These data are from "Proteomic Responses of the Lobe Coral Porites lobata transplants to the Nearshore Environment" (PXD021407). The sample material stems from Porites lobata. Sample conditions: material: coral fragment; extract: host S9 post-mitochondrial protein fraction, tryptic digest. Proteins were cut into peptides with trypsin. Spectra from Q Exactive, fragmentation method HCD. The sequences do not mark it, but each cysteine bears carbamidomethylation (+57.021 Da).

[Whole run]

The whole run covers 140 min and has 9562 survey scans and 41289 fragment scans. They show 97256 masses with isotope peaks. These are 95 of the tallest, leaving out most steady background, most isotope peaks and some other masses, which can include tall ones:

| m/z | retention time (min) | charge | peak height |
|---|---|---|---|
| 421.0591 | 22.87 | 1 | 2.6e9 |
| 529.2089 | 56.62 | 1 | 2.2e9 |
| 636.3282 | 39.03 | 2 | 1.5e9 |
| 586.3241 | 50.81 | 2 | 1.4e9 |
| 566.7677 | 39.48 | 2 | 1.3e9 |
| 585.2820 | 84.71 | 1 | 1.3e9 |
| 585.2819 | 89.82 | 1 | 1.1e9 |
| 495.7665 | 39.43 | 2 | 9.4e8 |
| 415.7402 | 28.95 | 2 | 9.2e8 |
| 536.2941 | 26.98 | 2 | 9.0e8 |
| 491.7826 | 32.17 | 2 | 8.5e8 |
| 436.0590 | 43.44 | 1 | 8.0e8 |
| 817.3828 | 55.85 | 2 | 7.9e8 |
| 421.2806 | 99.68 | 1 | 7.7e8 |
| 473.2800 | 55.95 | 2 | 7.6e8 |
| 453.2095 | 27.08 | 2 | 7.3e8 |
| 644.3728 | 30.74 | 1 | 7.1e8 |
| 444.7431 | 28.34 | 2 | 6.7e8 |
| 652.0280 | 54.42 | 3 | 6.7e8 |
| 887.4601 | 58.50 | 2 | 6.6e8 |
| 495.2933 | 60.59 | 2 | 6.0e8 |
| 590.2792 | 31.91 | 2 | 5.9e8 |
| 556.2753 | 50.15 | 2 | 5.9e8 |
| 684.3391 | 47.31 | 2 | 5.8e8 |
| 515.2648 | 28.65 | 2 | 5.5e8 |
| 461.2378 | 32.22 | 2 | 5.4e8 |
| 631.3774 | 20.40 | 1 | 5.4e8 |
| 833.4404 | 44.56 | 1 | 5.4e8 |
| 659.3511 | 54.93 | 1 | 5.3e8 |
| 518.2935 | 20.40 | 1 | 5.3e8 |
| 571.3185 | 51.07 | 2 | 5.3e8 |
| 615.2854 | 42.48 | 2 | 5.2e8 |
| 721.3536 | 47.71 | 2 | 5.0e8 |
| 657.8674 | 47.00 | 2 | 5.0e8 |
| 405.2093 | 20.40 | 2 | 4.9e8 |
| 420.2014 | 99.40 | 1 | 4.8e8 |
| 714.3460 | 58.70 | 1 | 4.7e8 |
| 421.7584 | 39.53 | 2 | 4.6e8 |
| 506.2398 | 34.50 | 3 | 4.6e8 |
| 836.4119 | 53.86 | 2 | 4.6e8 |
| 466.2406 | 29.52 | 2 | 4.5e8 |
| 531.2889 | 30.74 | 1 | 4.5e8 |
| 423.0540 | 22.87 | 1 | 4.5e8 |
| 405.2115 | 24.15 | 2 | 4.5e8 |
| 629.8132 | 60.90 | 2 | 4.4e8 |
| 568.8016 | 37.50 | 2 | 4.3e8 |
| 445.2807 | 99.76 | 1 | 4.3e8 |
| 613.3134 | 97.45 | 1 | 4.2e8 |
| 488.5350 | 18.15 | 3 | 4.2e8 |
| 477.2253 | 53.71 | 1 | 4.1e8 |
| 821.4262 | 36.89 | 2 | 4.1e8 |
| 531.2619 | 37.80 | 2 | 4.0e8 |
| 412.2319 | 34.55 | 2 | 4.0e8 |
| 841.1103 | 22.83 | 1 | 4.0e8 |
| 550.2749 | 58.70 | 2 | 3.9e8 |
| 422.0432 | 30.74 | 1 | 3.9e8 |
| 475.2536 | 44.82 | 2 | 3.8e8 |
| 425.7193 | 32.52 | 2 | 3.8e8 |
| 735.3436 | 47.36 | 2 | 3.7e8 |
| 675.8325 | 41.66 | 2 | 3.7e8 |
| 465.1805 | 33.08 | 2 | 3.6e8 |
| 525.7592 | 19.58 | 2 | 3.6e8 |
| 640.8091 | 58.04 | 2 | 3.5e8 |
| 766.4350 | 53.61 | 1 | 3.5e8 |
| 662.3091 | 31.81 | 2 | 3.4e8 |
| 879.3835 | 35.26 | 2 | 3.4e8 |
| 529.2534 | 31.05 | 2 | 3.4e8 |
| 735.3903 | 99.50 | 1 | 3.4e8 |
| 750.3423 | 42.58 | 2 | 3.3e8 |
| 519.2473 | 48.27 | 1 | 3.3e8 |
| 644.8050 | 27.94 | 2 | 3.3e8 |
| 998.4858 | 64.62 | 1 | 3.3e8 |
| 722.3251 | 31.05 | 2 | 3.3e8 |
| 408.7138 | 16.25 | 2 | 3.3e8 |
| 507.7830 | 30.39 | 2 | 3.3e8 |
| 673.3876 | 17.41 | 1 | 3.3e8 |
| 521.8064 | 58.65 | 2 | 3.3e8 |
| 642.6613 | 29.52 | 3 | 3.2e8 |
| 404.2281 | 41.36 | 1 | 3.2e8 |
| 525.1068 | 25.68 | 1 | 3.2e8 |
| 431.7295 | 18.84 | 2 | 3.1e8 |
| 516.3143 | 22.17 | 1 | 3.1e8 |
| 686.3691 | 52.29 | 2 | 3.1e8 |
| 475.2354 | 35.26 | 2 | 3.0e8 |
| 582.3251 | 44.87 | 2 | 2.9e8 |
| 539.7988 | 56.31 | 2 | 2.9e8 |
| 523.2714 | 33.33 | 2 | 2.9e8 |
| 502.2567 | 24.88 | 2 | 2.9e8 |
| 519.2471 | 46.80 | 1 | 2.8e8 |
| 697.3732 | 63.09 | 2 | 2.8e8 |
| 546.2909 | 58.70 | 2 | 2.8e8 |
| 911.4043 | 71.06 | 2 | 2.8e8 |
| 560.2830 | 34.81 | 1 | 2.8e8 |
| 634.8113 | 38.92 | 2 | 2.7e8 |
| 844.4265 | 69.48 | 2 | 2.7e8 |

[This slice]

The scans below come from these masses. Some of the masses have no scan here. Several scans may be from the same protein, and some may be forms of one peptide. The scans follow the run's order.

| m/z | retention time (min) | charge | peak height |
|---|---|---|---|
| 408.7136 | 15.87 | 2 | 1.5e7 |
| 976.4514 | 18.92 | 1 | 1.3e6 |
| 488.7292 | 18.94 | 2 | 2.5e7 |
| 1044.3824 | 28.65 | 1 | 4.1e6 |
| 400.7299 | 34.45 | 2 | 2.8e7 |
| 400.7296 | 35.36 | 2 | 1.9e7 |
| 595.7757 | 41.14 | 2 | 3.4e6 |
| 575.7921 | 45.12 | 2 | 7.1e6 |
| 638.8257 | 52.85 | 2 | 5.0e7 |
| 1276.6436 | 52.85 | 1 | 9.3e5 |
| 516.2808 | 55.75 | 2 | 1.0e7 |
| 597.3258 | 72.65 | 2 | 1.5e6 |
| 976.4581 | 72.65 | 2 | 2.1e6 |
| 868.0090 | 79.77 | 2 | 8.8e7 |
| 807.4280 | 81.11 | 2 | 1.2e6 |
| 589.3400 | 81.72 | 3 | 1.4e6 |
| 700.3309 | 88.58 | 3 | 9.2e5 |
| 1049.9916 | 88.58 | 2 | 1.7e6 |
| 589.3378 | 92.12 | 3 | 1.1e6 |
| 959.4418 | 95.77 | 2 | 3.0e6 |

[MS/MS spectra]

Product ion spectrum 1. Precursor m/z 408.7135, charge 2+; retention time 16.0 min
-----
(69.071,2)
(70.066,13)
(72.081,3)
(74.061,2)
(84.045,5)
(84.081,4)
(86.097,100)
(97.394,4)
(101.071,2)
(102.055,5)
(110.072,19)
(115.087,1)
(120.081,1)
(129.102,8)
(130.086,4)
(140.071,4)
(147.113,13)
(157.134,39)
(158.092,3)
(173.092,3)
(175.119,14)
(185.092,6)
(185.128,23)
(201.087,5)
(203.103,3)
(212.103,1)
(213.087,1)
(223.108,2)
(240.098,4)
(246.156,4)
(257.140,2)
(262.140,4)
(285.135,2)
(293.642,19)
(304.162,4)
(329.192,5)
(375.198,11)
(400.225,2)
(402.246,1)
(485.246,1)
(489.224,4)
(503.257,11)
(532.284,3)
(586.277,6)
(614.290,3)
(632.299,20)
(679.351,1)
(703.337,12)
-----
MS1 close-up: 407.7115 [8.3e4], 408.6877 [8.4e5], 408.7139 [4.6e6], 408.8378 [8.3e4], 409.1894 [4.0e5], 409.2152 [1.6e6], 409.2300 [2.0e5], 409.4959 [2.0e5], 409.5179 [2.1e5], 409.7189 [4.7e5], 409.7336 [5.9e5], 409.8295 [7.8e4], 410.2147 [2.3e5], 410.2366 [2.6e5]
Fragment matches: no ion series assigned
Leading candidate: no confident match

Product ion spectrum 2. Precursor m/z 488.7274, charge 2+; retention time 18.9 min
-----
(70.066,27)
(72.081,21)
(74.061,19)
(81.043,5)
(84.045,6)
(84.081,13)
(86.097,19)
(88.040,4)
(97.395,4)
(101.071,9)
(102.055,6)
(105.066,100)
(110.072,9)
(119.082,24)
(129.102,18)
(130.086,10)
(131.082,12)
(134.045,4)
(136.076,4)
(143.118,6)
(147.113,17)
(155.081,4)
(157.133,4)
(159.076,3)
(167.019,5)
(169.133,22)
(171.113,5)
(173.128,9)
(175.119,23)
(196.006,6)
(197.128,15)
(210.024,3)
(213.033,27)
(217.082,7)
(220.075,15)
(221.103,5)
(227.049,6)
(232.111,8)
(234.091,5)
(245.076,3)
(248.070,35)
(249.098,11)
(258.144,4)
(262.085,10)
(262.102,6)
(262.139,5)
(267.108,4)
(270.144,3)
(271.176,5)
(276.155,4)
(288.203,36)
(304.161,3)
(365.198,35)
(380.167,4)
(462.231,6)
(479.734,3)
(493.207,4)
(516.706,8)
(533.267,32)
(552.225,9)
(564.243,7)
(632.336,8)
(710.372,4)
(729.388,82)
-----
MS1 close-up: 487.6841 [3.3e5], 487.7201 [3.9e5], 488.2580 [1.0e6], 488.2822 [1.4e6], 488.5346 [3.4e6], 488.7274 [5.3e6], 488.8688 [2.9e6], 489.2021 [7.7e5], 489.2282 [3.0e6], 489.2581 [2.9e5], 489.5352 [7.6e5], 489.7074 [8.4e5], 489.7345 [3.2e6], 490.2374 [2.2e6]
Fragment matches: {"imm(P)": 70.066, "imm(V)": 72.081, "imm(T)": 74.061, "imm(E-H2O)": 84.045, "imm(E)": 102.055, "y1": 175.119, "a2": 220.075, "b2": 248.070, "y2": 304.161, "y7++": 365.198, "y4": 462.231, "y5": 533.267, "y6": 632.336, "y7": 729.388}
Leading candidate: SCPVATGER [highly likely, 85%]
Source protein: Carbonic anhydrase (PLOB_00002887, A0ABN8NB07)

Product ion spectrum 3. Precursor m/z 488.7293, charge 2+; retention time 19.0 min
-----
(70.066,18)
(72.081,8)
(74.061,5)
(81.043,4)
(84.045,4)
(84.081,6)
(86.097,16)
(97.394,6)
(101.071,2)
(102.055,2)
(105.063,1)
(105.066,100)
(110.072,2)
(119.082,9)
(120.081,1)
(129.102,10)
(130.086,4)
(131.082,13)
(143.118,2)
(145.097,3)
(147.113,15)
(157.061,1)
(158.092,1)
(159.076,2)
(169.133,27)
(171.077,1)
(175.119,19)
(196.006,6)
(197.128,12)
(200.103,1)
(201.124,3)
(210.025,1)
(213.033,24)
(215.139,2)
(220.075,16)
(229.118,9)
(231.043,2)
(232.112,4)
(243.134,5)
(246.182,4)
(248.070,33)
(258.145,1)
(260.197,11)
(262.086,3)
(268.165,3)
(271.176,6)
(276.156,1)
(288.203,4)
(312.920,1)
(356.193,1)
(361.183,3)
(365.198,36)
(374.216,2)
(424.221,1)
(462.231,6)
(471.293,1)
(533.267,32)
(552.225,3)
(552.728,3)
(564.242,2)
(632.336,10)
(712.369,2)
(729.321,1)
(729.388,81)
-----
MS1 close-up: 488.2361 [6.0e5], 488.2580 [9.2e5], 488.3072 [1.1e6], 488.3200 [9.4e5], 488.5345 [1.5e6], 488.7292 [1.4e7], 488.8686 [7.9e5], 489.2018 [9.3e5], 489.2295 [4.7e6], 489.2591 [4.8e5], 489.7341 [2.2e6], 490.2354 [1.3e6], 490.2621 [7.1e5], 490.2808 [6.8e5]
The same precursor as scan 2 and at about the same time. Shared peaks include scan 2's b2, y1, y4, y5, y6, y7 and y7++.
Fragment matches: {"imm(P)": 70.066, "imm(V)": 72.081, "imm(T)": 74.061, "imm(E-H2O)": 84.045, "imm(E)": 102.055, "TG-CO internal": 131.082, "y1-NH3": 158.092, "TG internal": 159.076, "PV-CO internal": 169.133, "y1": 175.119, "PV internal": 197.128, "a2": 220.075, "b2": 248.070, "PVA internal": 268.165, "y7-H2O++": 356.193, "y3": 361.183, "y7++": 365.198, "y4": 462.231, "y5": 533.267, "y6": 632.336, "y7": 729.388}
Leading candidate: SCPVATGER [highly likely, 95%]
Source protein: Carbonic anhydrase (PLOB_00002887, A0ABN8NB07)

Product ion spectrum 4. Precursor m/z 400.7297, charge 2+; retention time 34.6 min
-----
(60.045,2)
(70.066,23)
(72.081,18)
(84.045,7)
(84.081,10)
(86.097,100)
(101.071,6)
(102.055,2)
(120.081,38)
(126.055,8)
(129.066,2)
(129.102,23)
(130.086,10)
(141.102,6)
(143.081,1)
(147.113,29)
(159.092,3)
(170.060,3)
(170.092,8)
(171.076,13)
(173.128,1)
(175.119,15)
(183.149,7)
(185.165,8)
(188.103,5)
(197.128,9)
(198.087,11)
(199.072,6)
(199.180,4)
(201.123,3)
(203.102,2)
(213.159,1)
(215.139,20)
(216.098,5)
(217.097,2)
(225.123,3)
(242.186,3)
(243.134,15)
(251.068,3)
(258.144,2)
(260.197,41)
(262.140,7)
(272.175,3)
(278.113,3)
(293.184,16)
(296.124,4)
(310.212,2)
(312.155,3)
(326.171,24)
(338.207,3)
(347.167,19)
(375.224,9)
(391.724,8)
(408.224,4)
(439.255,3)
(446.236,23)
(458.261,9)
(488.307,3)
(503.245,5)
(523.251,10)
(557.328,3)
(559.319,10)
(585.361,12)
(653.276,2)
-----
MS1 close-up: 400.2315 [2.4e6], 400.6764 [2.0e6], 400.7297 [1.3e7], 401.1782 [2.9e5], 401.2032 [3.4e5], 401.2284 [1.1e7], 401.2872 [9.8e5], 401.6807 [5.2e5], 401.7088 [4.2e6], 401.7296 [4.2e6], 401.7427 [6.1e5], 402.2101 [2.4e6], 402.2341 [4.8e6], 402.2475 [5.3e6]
Fragment matches: {"imm(S)": 60.045, "imm(P)": 70.066, "imm(Q-NH3)": 84.045, "imm(K-NH3)": 84.081, "imm(L/I)": 86.097, "a1": 101.071, "y1-H2O": 129.102, "y1-NH3": 130.086, "y1": 147.113, "a2": 188.103, "b2-H2O": 198.087, "b2-NH3": 199.072, "b2": 216.098, "y2-H2O": 242.186, "y2": 260.197, "y5++": 293.184, "b3-NH3": 296.124, "PID internal": 326.171, "y3": 375.224, "prec-H2O++": 391.724, "b4-H2O": 408.224, "PIDI internal": 439.255, "y4": 488.307, "b5-H2O": 523.251, "y5": 585.361}
Leading candidate: QSPIDIK [about even, 50%] / QSPIDLK [about even, 50%]
The I/L forms fit the peaks equally well.
Source protein: Carbonic anhydrase (PLOB_00002887, A0ABN8NB07)

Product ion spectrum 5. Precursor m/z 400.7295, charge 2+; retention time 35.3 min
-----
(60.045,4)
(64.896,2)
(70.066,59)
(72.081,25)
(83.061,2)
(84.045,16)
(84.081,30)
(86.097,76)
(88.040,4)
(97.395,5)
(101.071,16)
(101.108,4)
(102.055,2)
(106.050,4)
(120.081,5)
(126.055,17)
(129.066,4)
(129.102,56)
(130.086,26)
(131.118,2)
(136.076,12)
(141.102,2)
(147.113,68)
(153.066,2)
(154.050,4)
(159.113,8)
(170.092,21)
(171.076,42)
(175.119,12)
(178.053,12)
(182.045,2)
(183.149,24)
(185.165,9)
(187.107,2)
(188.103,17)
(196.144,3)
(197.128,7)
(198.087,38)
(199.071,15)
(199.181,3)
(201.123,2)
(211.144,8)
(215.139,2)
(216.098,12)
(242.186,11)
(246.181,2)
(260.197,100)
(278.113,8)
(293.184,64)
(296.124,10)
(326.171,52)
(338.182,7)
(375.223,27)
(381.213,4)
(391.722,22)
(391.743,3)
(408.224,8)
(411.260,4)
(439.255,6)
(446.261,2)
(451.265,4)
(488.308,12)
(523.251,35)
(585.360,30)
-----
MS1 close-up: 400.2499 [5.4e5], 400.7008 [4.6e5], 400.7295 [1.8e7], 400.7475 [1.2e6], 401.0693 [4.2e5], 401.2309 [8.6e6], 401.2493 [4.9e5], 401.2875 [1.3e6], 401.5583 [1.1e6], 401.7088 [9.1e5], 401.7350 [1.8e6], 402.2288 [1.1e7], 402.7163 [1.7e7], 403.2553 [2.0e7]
Fragment matches: {"imm(S)": 60.045, "imm(P)": 70.066, "imm(Q-NH3)": 84.045, "imm(K-NH3)": 84.081, "imm(L/I)": 86.097, "imm(D)": 88.040, "a1": 101.071, "imm(K)": 101.108, "y1-H2O": 129.102, "y1-NH3": 130.086, "y1": 147.113, "PI-CO internal": 183.149, "a2": 188.103, "b2-H2O": 198.087, "b2-NH3": 199.071, "PI internal": 211.144, "b2": 216.098, "y2-H2O": 242.186, "y2": 260.197, "y5++": 293.184, "b3-NH3": 296.124, "PID internal": 326.171, "y3": 375.223, "prec-H2O++": 391.722, "b4-H2O": 408.224, "PIDI internal": 439.255, "y4": 488.308, "b5-H2O": 523.251, "y5": 585.360}
Leading candidate: QSPIDIK [about even, 50%] / QSPIDLK [about even, 50%]
The I/L forms fit the peaks equally well.
Source protein: Carbonic anhydrase (PLOB_00002887, A0ABN8NB07)

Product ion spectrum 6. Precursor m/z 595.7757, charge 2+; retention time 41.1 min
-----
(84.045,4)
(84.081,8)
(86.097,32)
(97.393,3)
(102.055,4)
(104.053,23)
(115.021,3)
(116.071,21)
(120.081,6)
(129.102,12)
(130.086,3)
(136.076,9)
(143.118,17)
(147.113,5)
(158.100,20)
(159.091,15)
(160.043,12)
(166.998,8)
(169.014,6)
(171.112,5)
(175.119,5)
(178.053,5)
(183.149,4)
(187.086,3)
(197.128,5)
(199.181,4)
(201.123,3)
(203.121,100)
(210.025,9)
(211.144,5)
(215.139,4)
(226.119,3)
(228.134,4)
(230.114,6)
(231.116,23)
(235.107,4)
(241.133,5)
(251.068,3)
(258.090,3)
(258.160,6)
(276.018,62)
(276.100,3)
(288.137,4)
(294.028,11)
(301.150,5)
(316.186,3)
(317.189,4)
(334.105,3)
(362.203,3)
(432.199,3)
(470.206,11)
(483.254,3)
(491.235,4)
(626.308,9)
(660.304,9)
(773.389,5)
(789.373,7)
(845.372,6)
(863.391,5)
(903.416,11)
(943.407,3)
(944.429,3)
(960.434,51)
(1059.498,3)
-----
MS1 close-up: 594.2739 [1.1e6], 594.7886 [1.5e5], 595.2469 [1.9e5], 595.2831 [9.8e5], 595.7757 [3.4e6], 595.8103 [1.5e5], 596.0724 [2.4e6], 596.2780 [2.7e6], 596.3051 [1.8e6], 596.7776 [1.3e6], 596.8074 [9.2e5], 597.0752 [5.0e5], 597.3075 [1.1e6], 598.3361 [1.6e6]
Fragment matches: {"imm(M)": 104.053, "y1": 116.071, "imm(Y)": 136.076, "a2": 203.121, "b2": 231.116, "y2-H2O": 258.090, "y2": 276.100, "b3": 288.137, "y4": 470.206, "GNYR internal": 491.235, "y5": 626.308, "y6": 789.373, "y7": 903.416, "y8-NH3": 943.407, "y8": 960.434, "y9": 1059.498}
Leading candidate: MVGNYRPPCP [almost certain, 99%]
Source protein: Carbonic anhydrase (PLOB_00002887, A0ABN8NB07)

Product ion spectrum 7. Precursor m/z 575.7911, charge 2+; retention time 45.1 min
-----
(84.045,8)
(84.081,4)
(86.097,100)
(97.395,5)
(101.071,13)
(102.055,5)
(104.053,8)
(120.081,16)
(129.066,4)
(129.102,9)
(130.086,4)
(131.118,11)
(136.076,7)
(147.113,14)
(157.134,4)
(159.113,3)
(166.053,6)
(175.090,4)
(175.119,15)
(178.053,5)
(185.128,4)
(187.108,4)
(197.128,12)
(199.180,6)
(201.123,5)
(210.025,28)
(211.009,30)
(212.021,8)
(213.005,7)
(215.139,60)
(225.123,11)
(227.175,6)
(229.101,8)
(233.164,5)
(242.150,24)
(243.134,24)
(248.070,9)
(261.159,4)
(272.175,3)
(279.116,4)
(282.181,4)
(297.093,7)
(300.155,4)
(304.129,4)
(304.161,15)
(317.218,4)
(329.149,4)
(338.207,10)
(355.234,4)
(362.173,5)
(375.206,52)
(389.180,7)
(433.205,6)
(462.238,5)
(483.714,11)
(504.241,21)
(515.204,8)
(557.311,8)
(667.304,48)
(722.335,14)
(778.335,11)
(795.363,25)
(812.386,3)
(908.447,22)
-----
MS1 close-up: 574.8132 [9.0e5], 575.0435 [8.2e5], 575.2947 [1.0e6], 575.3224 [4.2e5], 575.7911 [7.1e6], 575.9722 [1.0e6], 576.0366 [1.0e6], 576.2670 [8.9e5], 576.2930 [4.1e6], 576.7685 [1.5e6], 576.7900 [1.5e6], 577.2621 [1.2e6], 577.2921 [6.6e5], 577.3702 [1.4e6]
Fragment matches: {"imm(E-H2O)": 84.045, "imm(L/I)": 86.097, "imm(Q)": 101.071, "a1": 102.055, "imm(Y)": 136.076, "y1": 175.119, "IL-CO internal": 199.180, "a2": 215.139, "b2-H2O": 225.123, "IL internal": 227.175, "LQ internal": 242.150, "b2": 243.134, "y2": 304.161, "b3-H2O": 338.207, "ILQ internal": 355.234, "y6-H2O++": 389.180, "y3": 433.205, "y4": 504.241, "y5": 667.304, "y6-NH3": 778.335, "y6": 795.363, "y7": 908.447}
Leading candidate: EILQYAEER [almost certain, 99%]
Source protein: beta-N-acetylhexosaminidase (PLOB_00029852, A0ABN8NUX9)

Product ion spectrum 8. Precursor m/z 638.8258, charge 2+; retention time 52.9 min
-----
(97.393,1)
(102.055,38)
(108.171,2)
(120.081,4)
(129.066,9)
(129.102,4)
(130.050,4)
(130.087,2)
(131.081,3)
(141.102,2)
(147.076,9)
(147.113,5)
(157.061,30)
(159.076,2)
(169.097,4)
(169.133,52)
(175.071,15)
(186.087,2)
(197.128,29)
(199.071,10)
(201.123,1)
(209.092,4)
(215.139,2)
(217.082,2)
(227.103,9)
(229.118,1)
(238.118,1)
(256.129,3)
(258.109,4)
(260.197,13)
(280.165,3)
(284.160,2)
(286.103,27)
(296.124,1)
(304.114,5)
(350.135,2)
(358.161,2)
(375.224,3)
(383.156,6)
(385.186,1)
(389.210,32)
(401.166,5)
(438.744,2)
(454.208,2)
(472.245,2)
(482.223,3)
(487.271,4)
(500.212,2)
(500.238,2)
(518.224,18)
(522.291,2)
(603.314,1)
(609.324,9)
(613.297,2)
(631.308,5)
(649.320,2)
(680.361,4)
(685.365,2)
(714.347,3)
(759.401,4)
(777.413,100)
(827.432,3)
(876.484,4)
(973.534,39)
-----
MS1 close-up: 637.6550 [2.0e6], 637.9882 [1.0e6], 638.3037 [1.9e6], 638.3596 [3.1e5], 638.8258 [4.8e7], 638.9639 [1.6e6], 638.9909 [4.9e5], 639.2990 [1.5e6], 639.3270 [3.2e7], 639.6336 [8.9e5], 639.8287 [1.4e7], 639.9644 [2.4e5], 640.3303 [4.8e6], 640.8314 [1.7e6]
Fragment matches: {"imm(E)": 102.055, "imm(F)": 120.081, "y1-H2O": 129.102, "y1-NH3": 130.087, "AS-CO internal": 131.081, "PA-CO internal": 141.102, "a2": 147.076, "y1": 147.113, "b2-H2O": 157.061, "AS internal": 159.076, "PA internal": 169.097, "PV-CO internal": 169.133, "b2": 175.071, "PV internal": 197.128, "SE-H2O internal": 199.071, "DL-CO internal": 201.123, "EP-H2O internal": 209.092, "SE internal": 217.082, "EP internal": 227.103, "DL internal": 229.118, "PAS-H2O internal": 238.118, "PAS internal": 256.129, "y2": 260.197, "b3-H2O": 286.103, "b3": 304.114, "SFD internal": 350.135, "y3": 375.224, "b4-H2O": 383.156, "y7++": 389.210, "b4": 401.166, "y8++": 438.744, "b5-H2O": 482.223, "y9++": 487.271, "b5": 500.238, "PASFD internal": 518.224, "y4": 522.291, "y5": 609.324, "PASFDL internal": 631.308, "y6": 680.361, "y7-H2O": 759.401, "y7": 777.413, "y8": 876.484, "y9": 973.534}
Leading candidate: SSEPVPASFDLK [almost certain, 99%]
Source protein: Carbonic anhydrase (PLOB_00002887, A0ABN8NB07)

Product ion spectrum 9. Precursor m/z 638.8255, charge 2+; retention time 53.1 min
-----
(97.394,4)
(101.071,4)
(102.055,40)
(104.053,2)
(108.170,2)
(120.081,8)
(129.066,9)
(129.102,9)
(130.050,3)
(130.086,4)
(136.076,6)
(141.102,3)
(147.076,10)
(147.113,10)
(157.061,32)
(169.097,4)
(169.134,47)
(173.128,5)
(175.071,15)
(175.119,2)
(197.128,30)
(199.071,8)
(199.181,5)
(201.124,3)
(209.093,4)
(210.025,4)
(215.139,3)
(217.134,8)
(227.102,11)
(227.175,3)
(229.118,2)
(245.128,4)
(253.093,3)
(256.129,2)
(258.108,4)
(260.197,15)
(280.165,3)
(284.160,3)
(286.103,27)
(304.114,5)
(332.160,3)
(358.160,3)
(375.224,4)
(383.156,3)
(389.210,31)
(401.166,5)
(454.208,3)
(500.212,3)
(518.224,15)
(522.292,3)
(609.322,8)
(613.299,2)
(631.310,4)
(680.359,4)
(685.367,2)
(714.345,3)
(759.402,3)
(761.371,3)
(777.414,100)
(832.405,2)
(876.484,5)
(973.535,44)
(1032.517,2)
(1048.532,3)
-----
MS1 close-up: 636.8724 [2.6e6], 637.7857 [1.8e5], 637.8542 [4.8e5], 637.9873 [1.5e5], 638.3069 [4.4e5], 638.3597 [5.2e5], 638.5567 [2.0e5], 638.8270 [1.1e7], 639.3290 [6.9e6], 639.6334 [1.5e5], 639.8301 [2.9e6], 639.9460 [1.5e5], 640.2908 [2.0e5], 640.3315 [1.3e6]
The same precursor as scan 8 and at about the same time. Shared peaks include scan 8's y3, y4, y5, y6, y7, y7++, y8 and y9.
Fragment matches: {"imm(E)": 102.055, "imm(F)": 120.081, "y1-H2O": 129.102, "y1-NH3": 130.086, "PA-CO internal": 141.102, "a2": 147.076, "y1": 147.113, "b2-H2O": 157.061, "PA internal": 169.097, "PV-CO internal": 169.134, "b2": 175.071, "PV internal": 197.128, "DL-CO internal": 201.124, "EP-H2O internal": 209.093, "EP internal": 227.102, "DL internal": 229.118, "PAS internal": 256.129, "y2": 260.197, "b3-H2O": 286.103, "b3": 304.114, "y3": 375.224, "b4-H2O": 383.156, "y7++": 389.210, "b4": 401.166, "PASFD internal": 518.224, "y4": 522.292, "y5": 609.322, "PASFDL internal": 631.310, "y6": 680.359, "y7-H2O": 759.402, "y7": 777.414, "y8": 876.484, "y9": 973.535}
Leading candidate: SSEPVPASFDLK [almost certain, 99%]
Source protein: Carbonic anhydrase (PLOB_00002887, A0ABN8NB07)

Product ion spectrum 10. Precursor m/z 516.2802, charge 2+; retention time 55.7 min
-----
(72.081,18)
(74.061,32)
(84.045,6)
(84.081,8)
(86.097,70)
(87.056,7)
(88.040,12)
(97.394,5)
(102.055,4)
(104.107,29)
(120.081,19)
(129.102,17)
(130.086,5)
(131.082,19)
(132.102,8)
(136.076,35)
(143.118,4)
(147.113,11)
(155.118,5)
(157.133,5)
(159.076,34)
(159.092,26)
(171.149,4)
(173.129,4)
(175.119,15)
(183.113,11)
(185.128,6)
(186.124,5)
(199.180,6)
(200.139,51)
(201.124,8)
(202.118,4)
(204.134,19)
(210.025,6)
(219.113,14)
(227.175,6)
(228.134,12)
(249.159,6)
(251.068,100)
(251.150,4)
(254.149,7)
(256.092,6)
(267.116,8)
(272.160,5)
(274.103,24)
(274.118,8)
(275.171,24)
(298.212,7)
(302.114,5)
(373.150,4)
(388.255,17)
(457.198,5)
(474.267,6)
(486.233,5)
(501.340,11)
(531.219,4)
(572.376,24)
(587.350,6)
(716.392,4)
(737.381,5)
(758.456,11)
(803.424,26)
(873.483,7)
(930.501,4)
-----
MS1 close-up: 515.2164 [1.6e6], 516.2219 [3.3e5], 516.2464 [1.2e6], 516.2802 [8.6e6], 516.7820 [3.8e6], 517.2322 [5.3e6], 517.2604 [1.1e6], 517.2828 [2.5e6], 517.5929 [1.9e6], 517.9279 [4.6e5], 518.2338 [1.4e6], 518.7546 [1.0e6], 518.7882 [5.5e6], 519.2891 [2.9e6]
Fragment matches: {"a1": 74.061, "imm(K-NH3)": 84.081, "imm(L/I)": 86.097, "imm(D)": 88.040, "y1-H2O": 129.102, "y1-NH3": 130.086, "a2": 131.082, "y1": 147.113, "b2": 159.076, "imm(W)": 159.092, "y2-H2O": 186.124, "y2": 204.134, "b3-H2O": 256.092, "b3": 274.103, "y3": 275.171, "AII internal": 298.212, "DWA internal": 373.150, "y4": 388.255, "DWAI internal": 486.233, "y5": 501.340, "b5": 531.219, "y6": 572.376, "y7": 758.456, "y8": 873.483, "y9": 930.501}
Leading candidate: TGDWAIIAGK [almost certain, 99%]
Source protein: beta-N-acetylhexosaminidase (PLOB_00029852, A0ABN8NUX9)

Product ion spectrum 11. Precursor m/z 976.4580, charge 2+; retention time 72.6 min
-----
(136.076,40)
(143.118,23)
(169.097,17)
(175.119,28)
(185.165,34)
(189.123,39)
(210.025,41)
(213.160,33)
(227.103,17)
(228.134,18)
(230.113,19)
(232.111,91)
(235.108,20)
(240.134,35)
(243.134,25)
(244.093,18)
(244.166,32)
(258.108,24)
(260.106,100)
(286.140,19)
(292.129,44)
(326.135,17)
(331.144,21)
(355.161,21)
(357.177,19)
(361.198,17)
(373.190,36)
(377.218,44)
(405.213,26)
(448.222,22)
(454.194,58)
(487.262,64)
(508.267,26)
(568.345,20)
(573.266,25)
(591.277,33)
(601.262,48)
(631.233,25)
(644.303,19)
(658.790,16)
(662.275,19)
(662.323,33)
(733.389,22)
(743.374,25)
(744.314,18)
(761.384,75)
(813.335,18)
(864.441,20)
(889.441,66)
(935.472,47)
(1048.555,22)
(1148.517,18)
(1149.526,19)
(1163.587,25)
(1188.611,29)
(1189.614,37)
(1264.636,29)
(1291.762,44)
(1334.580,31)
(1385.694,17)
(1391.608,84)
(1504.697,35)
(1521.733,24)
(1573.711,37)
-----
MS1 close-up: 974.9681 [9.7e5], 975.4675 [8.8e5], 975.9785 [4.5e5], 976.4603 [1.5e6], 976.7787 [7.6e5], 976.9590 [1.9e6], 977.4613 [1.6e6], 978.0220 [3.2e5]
Fragment matches: {"imm(Y)": 136.076, "y2": 189.123, "GIG internal": 228.134, "b2": 235.108, "GDA internal": 244.093, "GEA internal": 258.108, "DGL internal": 286.140, "b3": 292.129, "GLC internal": 331.144, "GIGE internal": 357.177, "LCV internal": 373.190, "a4": 377.218, "b4": 405.213, "y4": 448.222, "b6-H2O": 573.266, "b6": 591.277, "b7-H2O": 644.303, "a8": 733.389, "b8-H2O": 743.374, "b8": 761.384, "b9": 889.441, "b12": 1148.517, "b12 13C": 1149.526, "b14": 1334.580, "b15": 1391.608, "b16": 1504.697}
Leading candidate: YAGIGEAVQSGDADGLCVLG [almost certain, 99%]
Source protein: Carbonic anhydrase (PLOB_00002887, A0ABN8NB07)

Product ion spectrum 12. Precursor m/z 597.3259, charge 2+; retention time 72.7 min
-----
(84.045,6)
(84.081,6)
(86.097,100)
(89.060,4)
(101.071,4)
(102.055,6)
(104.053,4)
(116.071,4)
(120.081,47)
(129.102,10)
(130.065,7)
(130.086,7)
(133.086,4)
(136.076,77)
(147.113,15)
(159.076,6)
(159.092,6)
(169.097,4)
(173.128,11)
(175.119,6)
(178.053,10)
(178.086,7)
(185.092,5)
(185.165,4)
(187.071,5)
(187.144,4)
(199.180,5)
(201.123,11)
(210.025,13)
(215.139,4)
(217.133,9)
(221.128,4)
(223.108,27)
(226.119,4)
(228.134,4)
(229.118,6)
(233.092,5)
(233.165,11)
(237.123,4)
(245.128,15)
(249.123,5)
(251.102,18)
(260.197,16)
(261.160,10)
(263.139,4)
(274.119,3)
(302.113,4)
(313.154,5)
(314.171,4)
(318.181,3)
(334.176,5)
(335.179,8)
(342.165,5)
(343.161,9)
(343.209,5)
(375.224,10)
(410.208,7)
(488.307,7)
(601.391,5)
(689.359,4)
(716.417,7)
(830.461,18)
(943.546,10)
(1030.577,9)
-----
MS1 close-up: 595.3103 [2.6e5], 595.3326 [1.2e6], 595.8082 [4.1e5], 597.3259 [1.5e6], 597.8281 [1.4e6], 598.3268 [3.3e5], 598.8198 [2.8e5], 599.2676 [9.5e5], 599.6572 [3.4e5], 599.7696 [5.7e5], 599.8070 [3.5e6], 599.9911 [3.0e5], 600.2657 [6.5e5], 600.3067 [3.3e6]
Fragment matches: {"imm(K-NH3)": 84.081, "imm(L/I)": 86.097, "y1-H2O": 129.102, "y1-NH3": 130.086, "imm(Y)": 136.076, "y1": 147.113, "SI-CO internal": 173.128, "SI internal": 201.123, "a2": 223.108, "IN internal": 228.134, "DI internal": 229.118, "b2-H2O": 233.092, "b2": 251.102, "y2": 260.197, "IND internal": 343.161, "y3": 375.224, "y4": 488.307, "y5": 601.391, "y6": 716.417, "y7": 830.461, "y8": 943.546, "y9": 1030.577}
Leading candidate: YSINDIIDLK [almost certain, 99%]
Source protein: beta-N-acetylhexosaminidase (PLOB_00029852, A0ABN8NUX9)

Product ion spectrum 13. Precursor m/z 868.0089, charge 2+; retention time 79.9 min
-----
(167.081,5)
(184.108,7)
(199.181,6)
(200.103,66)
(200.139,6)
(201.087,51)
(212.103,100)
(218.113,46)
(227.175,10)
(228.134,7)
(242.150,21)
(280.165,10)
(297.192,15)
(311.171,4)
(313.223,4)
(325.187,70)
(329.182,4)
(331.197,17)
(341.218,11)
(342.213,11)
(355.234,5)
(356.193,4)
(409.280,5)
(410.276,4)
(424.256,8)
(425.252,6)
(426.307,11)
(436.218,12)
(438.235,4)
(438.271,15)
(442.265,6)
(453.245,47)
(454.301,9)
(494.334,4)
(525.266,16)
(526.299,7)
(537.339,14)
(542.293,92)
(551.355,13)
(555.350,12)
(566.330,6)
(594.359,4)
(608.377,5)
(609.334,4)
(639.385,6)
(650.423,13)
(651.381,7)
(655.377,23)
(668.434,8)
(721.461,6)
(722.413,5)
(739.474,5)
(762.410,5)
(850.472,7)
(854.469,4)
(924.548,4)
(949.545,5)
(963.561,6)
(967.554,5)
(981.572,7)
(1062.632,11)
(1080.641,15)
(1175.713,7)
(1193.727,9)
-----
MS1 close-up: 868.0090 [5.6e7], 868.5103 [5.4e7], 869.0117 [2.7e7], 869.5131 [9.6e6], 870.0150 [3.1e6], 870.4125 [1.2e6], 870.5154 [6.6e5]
Fragment matches: no ion series assigned
Leading candidate: none found

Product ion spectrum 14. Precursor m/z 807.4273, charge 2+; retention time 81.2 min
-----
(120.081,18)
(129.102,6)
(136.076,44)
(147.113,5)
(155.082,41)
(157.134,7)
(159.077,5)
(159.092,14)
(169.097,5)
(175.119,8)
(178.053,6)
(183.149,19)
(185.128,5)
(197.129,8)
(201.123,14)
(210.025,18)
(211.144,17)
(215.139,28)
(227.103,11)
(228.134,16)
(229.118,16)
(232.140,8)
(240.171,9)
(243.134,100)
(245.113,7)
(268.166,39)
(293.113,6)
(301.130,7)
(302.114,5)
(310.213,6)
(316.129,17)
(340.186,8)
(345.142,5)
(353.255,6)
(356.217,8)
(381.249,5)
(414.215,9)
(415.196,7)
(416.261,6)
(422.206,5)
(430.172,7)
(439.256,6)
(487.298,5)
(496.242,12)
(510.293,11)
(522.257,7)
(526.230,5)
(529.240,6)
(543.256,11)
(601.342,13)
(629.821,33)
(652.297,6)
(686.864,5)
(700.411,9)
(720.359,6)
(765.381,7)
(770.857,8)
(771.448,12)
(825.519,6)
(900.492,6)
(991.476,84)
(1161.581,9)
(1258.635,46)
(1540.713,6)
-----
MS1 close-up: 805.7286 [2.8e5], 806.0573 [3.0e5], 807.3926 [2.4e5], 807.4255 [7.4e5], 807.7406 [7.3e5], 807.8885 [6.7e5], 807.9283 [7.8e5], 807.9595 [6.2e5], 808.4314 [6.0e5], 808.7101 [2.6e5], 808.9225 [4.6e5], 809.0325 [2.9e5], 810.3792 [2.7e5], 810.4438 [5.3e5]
Fragment matches: {"y1-H2O": 129.102, "y1": 147.113, "a2": 215.139, "b2": 243.134, "IPG internal": 268.166, "EIP internal": 340.186, "b3": 356.217, "IPGL internal": 381.249, "y4": 422.206, "y9++": 496.242, "b5": 510.293, "y12++": 629.821, "y6": 652.297, "y7": 765.381, "y9": 991.476, "y11": 1161.581, "y12": 1258.635}
Leading candidate: LEIPGLPELTEMGSK [almost certain, 99%]
Source protein: beta-N-acetylhexosaminidase (PLOB_00029852, A0ABN8NUX9)

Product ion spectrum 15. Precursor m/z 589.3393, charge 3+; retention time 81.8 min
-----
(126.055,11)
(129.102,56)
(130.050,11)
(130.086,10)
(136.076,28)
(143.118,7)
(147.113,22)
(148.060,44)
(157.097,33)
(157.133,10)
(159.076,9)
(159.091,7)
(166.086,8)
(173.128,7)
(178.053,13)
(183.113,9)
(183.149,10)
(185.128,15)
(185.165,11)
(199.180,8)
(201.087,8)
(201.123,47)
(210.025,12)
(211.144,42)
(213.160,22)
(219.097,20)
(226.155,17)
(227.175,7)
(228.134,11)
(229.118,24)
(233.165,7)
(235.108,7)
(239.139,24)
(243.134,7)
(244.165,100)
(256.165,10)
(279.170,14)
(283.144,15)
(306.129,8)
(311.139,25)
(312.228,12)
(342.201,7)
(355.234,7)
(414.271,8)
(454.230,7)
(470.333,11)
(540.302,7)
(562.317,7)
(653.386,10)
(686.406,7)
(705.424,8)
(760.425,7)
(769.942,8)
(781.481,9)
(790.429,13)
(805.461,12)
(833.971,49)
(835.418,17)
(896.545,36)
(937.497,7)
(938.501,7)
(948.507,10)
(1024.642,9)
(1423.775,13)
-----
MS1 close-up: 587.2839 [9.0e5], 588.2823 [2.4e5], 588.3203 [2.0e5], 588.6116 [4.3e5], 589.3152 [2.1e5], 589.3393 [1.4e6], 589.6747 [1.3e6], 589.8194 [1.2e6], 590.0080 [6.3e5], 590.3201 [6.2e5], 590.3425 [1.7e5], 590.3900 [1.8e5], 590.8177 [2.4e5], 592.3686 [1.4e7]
Fragment matches: {"a2": 129.102, "y1-NH3": 130.086, "y1": 147.113, "b2": 157.097, "y2-H2O": 226.155, "b3": 228.134, "y2": 244.165, "DLL internal": 342.201, "y4": 470.333, "PITDL internal": 540.302, "PITDLL internal": 653.386, "y6": 686.406, "y13++": 705.424, "y14++": 769.942, "y7-H2O": 781.481, "y15++": 805.461, "y16++": 833.971, "y8": 896.545, "y9": 1024.642}
Leading candidate: VGAENASLKPITDLLPK [almost certain, 99%]
Source protein: Carbonic anhydrase (PLOB_00002887, A0ABN8NB07)

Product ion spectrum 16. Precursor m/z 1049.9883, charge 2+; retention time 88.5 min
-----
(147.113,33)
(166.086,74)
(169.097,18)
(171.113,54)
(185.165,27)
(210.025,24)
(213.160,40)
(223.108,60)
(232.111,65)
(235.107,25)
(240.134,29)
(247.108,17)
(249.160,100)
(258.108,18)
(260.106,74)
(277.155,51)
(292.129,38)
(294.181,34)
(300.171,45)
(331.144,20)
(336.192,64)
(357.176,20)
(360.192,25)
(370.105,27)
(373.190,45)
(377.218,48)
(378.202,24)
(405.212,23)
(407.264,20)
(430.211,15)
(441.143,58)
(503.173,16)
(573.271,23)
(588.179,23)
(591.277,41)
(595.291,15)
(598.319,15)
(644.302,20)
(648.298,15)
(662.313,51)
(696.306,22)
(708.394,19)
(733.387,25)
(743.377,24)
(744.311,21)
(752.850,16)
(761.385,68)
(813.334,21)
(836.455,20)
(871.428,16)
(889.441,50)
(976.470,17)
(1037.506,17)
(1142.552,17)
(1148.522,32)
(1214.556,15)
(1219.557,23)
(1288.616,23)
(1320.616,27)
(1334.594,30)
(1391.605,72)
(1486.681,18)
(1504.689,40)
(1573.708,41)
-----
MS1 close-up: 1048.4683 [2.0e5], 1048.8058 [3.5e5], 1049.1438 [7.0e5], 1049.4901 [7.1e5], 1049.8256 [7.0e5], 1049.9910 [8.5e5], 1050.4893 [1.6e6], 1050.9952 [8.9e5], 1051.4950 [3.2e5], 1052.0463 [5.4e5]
Compared with scan 11, the neutral mass is about 147.06 Da heavier. Recurring here: that scan's b4, b6, b8, b9, b12, b14, b15 and b16. Shifted by that mass: scan 11's y2 to 336.192 (y3 here), y4 to 595.291 (y5 here).
Fragment matches: {"y1": 166.086, "y2": 223.108, "b2": 235.107, "GEA internal": 258.108, "b3": 292.129, "GLC internal": 331.144, "y3": 336.192, "GIGE internal": 357.176, "LCV internal": 373.190, "a4": 377.218, "b4": 405.212, "GLCV internal": 430.211, "b6-H2O": 573.271, "b6": 591.277, "y5": 595.291, "b7-H2O": 644.302, "b7": 662.313, "a8": 733.387, "b8-H2O": 743.377, "b8": 761.385, "b9-H2O": 871.428, "b9": 889.441, "b10": 976.470, "b12": 1148.522, "b13": 1219.557, "b14": 1334.594, "b15": 1391.605, "b16-H2O": 1486.681, "b16": 1504.689}
Leading candidate: YAGIGEAVQSGDADGLCVLGF [almost certain, 99%]
Source protein: Carbonic anhydrase (PLOB_00002887, A0ABN8NB07)

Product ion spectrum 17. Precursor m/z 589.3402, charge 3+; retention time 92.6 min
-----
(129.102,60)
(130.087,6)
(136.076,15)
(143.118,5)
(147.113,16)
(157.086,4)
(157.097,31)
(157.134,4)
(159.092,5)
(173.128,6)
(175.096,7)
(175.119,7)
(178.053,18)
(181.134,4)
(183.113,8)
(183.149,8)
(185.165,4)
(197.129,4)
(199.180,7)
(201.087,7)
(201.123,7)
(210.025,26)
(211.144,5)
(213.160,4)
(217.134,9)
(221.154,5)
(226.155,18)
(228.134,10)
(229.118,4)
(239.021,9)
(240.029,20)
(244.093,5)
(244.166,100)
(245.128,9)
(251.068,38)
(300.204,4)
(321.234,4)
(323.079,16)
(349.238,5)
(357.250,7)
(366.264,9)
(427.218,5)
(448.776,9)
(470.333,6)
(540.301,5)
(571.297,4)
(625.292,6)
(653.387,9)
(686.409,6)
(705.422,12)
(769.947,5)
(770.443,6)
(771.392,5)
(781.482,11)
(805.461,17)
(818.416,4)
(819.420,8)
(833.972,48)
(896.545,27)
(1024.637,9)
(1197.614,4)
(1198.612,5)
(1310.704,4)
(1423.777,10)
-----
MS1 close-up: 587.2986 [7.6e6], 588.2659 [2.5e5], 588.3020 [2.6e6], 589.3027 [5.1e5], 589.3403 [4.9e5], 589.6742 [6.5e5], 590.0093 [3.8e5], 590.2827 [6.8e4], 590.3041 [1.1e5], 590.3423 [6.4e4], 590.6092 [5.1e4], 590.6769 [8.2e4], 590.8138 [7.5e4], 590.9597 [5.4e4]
Same precursor as scan 15, but 11 min later. Shared peaks include that scan's y4, y6, y8, y9, y13++, y14++, y15++ and y16++.
Fragment matches: {"a2": 129.102, "y1-NH3": 130.087, "y1": 147.113, "b2": 157.097, "SL-CO internal": 173.128, "SL-H2O internal": 183.113, "PI-CO internal": 183.149, "AE internal": 201.087, "SL internal": 201.123, "PI internal": 211.144, "y2-H2O": 226.155, "b3": 228.134, "DL internal": 229.118, "EN internal": 244.093, "y2": 244.166, "y3": 357.250, "PITD internal": 427.218, "y8++": 448.776, "y4": 470.333, "PITDL internal": 540.301, "PITDLL internal": 653.387, "y6": 686.409, "y13++": 705.422, "y14++": 769.947, "y14++ 13C": 770.443, "y7-H2O": 781.482, "y15++": 805.461, "y16++": 833.972, "y8": 896.545, "y9": 1024.637}
Leading candidate: VGAENASLKPITDLLPK [almost certain, 99%]
Source protein: Carbonic anhydrase (PLOB_00002887, A0ABN8NB07)

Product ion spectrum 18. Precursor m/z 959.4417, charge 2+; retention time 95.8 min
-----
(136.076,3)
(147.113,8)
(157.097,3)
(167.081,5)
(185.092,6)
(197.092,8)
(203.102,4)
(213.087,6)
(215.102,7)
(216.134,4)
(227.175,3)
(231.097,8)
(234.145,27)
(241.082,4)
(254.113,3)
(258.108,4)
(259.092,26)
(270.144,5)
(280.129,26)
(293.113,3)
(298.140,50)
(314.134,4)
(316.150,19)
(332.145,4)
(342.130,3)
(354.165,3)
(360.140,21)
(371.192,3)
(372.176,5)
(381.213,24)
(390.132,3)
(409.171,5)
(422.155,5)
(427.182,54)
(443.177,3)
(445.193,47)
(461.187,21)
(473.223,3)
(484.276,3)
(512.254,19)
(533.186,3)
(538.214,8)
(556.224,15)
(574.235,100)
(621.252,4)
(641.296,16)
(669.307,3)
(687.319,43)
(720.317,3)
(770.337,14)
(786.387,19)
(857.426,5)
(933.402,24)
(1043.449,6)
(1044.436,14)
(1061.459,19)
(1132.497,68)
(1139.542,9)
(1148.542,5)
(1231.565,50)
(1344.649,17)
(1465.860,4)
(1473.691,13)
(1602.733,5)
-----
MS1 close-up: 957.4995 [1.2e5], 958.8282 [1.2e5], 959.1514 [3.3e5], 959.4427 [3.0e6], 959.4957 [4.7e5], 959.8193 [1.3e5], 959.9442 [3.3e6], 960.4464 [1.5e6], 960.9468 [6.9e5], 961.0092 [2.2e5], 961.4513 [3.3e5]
Fragment matches: {"imm(Y)": 136.076, "y1": 147.113, "TT-H2O internal": 185.092, "b2-H2O": 197.092, "TT internal": 203.102, "TE-H2O internal": 213.087, "b2": 215.102, "y2-H2O": 216.134, "TE internal": 231.097, "y2": 234.145, "EE-H2O internal": 241.082, "EE internal": 259.092, "YE internal": 293.113, "b3-H2O": 298.140, "TTE-H2O internal": 314.134, "b3": 316.150, "TTE internal": 332.145, "TEE-H2O internal": 342.130, "EEI-H2O internal": 354.165, "TEE internal": 360.140, "EEI internal": 372.176, "y3": 381.213, "EEM internal": 390.132, "YEE internal": 422.155, "b4-H2O": 427.182, "b4": 445.193, "TTEE internal": 461.187, "TEEI internal": 473.223, "y4": 512.254, "b5-H2O": 556.224, "b5": 574.235, "y5": 641.296, "b6-H2O": 669.307, "b6": 687.319, "y6": 770.337, "b7": 786.387, "b8": 857.426, "y7": 933.402, "y8-H2O": 1043.449, "y8-NH3": 1044.436, "y8": 1061.459, "y9": 1132.497, "b10": 1148.542, "y10": 1231.565, "y11": 1344.649, "y12": 1473.691, "y13": 1602.733}
Leading candidate: [Acetyl]-ATTEEIVAQYEEMFSK [almost certain, 99%]
Source protein: Uncharacterized protein (PLOB_00025234, A0ABN8MUG0)

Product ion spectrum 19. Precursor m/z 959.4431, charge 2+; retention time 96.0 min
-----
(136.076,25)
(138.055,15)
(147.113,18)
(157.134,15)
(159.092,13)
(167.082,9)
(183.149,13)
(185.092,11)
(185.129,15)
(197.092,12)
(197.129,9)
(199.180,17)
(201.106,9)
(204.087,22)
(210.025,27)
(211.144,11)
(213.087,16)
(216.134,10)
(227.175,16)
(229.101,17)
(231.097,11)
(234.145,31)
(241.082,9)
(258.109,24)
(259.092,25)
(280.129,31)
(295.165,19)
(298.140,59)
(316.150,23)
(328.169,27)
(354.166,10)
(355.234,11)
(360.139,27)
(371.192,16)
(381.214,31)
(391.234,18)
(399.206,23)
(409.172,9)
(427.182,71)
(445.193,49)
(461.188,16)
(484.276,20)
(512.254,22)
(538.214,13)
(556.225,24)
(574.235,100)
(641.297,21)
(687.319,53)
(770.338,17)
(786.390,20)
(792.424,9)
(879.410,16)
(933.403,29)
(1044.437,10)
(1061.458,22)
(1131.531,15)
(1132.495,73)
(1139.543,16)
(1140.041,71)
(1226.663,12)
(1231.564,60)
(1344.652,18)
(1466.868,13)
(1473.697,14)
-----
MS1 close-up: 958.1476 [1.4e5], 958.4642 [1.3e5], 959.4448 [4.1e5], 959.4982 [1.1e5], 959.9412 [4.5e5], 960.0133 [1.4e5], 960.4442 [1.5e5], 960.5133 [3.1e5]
The same precursor as scan 18 and at about the same time. Shared peaks include scan 18's y5, y6, y7, y8, y9, y10, y11 and y12.
Fragment matches: {"imm(Y)": 136.076, "y1": 147.113, "b2-H2O": 197.092, "TE-H2O internal": 213.087, "y2-H2O": 216.134, "TE internal": 231.097, "y2": 234.145, "EE-H2O internal": 241.082, "EE internal": 259.092, "b3-H2O": 298.140, "b3": 316.150, "TEE internal": 360.139, "y3": 381.214, "b4-H2O": 427.182, "b4": 445.193, "TTEE internal": 461.188, "y4": 512.254, "b5-H2O": 556.225, "b5": 574.235, "y5": 641.297, "b6": 687.319, "y6": 770.338, "b7": 786.390, "y7": 933.403, "y8-NH3": 1044.437, "y8": 1061.458, "b10-NH3": 1131.531, "y9": 1132.495, "y10": 1231.564, "y11": 1344.652, "y12": 1473.697}
Leading candidate: [Acetyl]-ATTEEIVAQYEEMFSK [almost certain, 99%]
Source protein: Uncharacterized protein (PLOB_00025234, A0ABN8MUG0)

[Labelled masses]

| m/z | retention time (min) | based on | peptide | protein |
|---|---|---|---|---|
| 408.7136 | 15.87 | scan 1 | unlabelled | - |
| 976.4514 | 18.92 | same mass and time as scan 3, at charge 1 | SCPVATGER | Carbonic anhydrase (A0ABN8NB07) |
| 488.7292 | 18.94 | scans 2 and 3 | SCPVATGER | Carbonic anhydrase (A0ABN8NB07) |
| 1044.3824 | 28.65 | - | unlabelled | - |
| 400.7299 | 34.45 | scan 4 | QSPIDIK (I or L uncertain) | Carbonic anhydrase (A0ABN8NB07) |
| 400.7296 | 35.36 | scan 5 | QSPIDIK (I or L uncertain) | Carbonic anhydrase (A0ABN8NB07) |
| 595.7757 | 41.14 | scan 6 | MVGNYRPPCP | Carbonic anhydrase (A0ABN8NB07) |
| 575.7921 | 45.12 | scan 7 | EILQYAEER | beta-N-acetylhexosaminidase (A0ABN8NUX9) |
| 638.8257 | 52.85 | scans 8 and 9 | SSEPVPASFDLK | Carbonic anhydrase (A0ABN8NB07) |
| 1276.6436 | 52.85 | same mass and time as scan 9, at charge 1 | SSEPVPASFDLK | Carbonic anhydrase (A0ABN8NB07) |
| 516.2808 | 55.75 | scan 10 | TGDWAIIAGK | beta-N-acetylhexosaminidase (A0ABN8NUX9) |
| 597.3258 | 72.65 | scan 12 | YSINDIIDLK | beta-N-acetylhexosaminidase (A0ABN8NUX9) |
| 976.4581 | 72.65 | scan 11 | YAGIGEAVQSGDADGLCVLG | Carbonic anhydrase (A0ABN8NB07) |
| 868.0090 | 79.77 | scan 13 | unlabelled | - |
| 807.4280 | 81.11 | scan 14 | LEIPGLPELTEMGSK | beta-N-acetylhexosaminidase (A0ABN8NUX9) |
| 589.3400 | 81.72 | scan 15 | VGAENASLKPITDLLPK | Carbonic anhydrase (A0ABN8NB07) |
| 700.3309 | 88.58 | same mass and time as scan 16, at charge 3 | YAGIGEAVQSGDADGLCVLGF | Carbonic anhydrase (A0ABN8NB07) |
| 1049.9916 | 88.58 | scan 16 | YAGIGEAVQSGDADGLCVLGF | Carbonic anhydrase (A0ABN8NB07) |
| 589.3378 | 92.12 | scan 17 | VGAENASLKPITDLLPK | Carbonic anhydrase (A0ABN8NB07) |
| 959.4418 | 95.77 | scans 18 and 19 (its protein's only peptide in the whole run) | [Acetyl]-ATTEEIVAQYEEMFSK | Uncharacterized protein (A0ABN8MUG0) (rests on one peptide) |

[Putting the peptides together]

- Scans 2, 3, 4, 5, 6, 8, 9, 11, 15, 16 and 17: 7 peptides of Carbonic anhydrase (PLOB_00002887, A0ABN8NB07). These scans cover residues 18-33, 125-145, 149-165, 171-182 and 238-247 of its 258 residues.
- Scans 7, 10, 12 and 14: 4 peptides of beta-N-acetylhexosaminidase (PLOB_00029852, A0ABN8NUX9). These scans cover residues 200-209, 235-244, 385-399 and 435-443 of its 853 residues.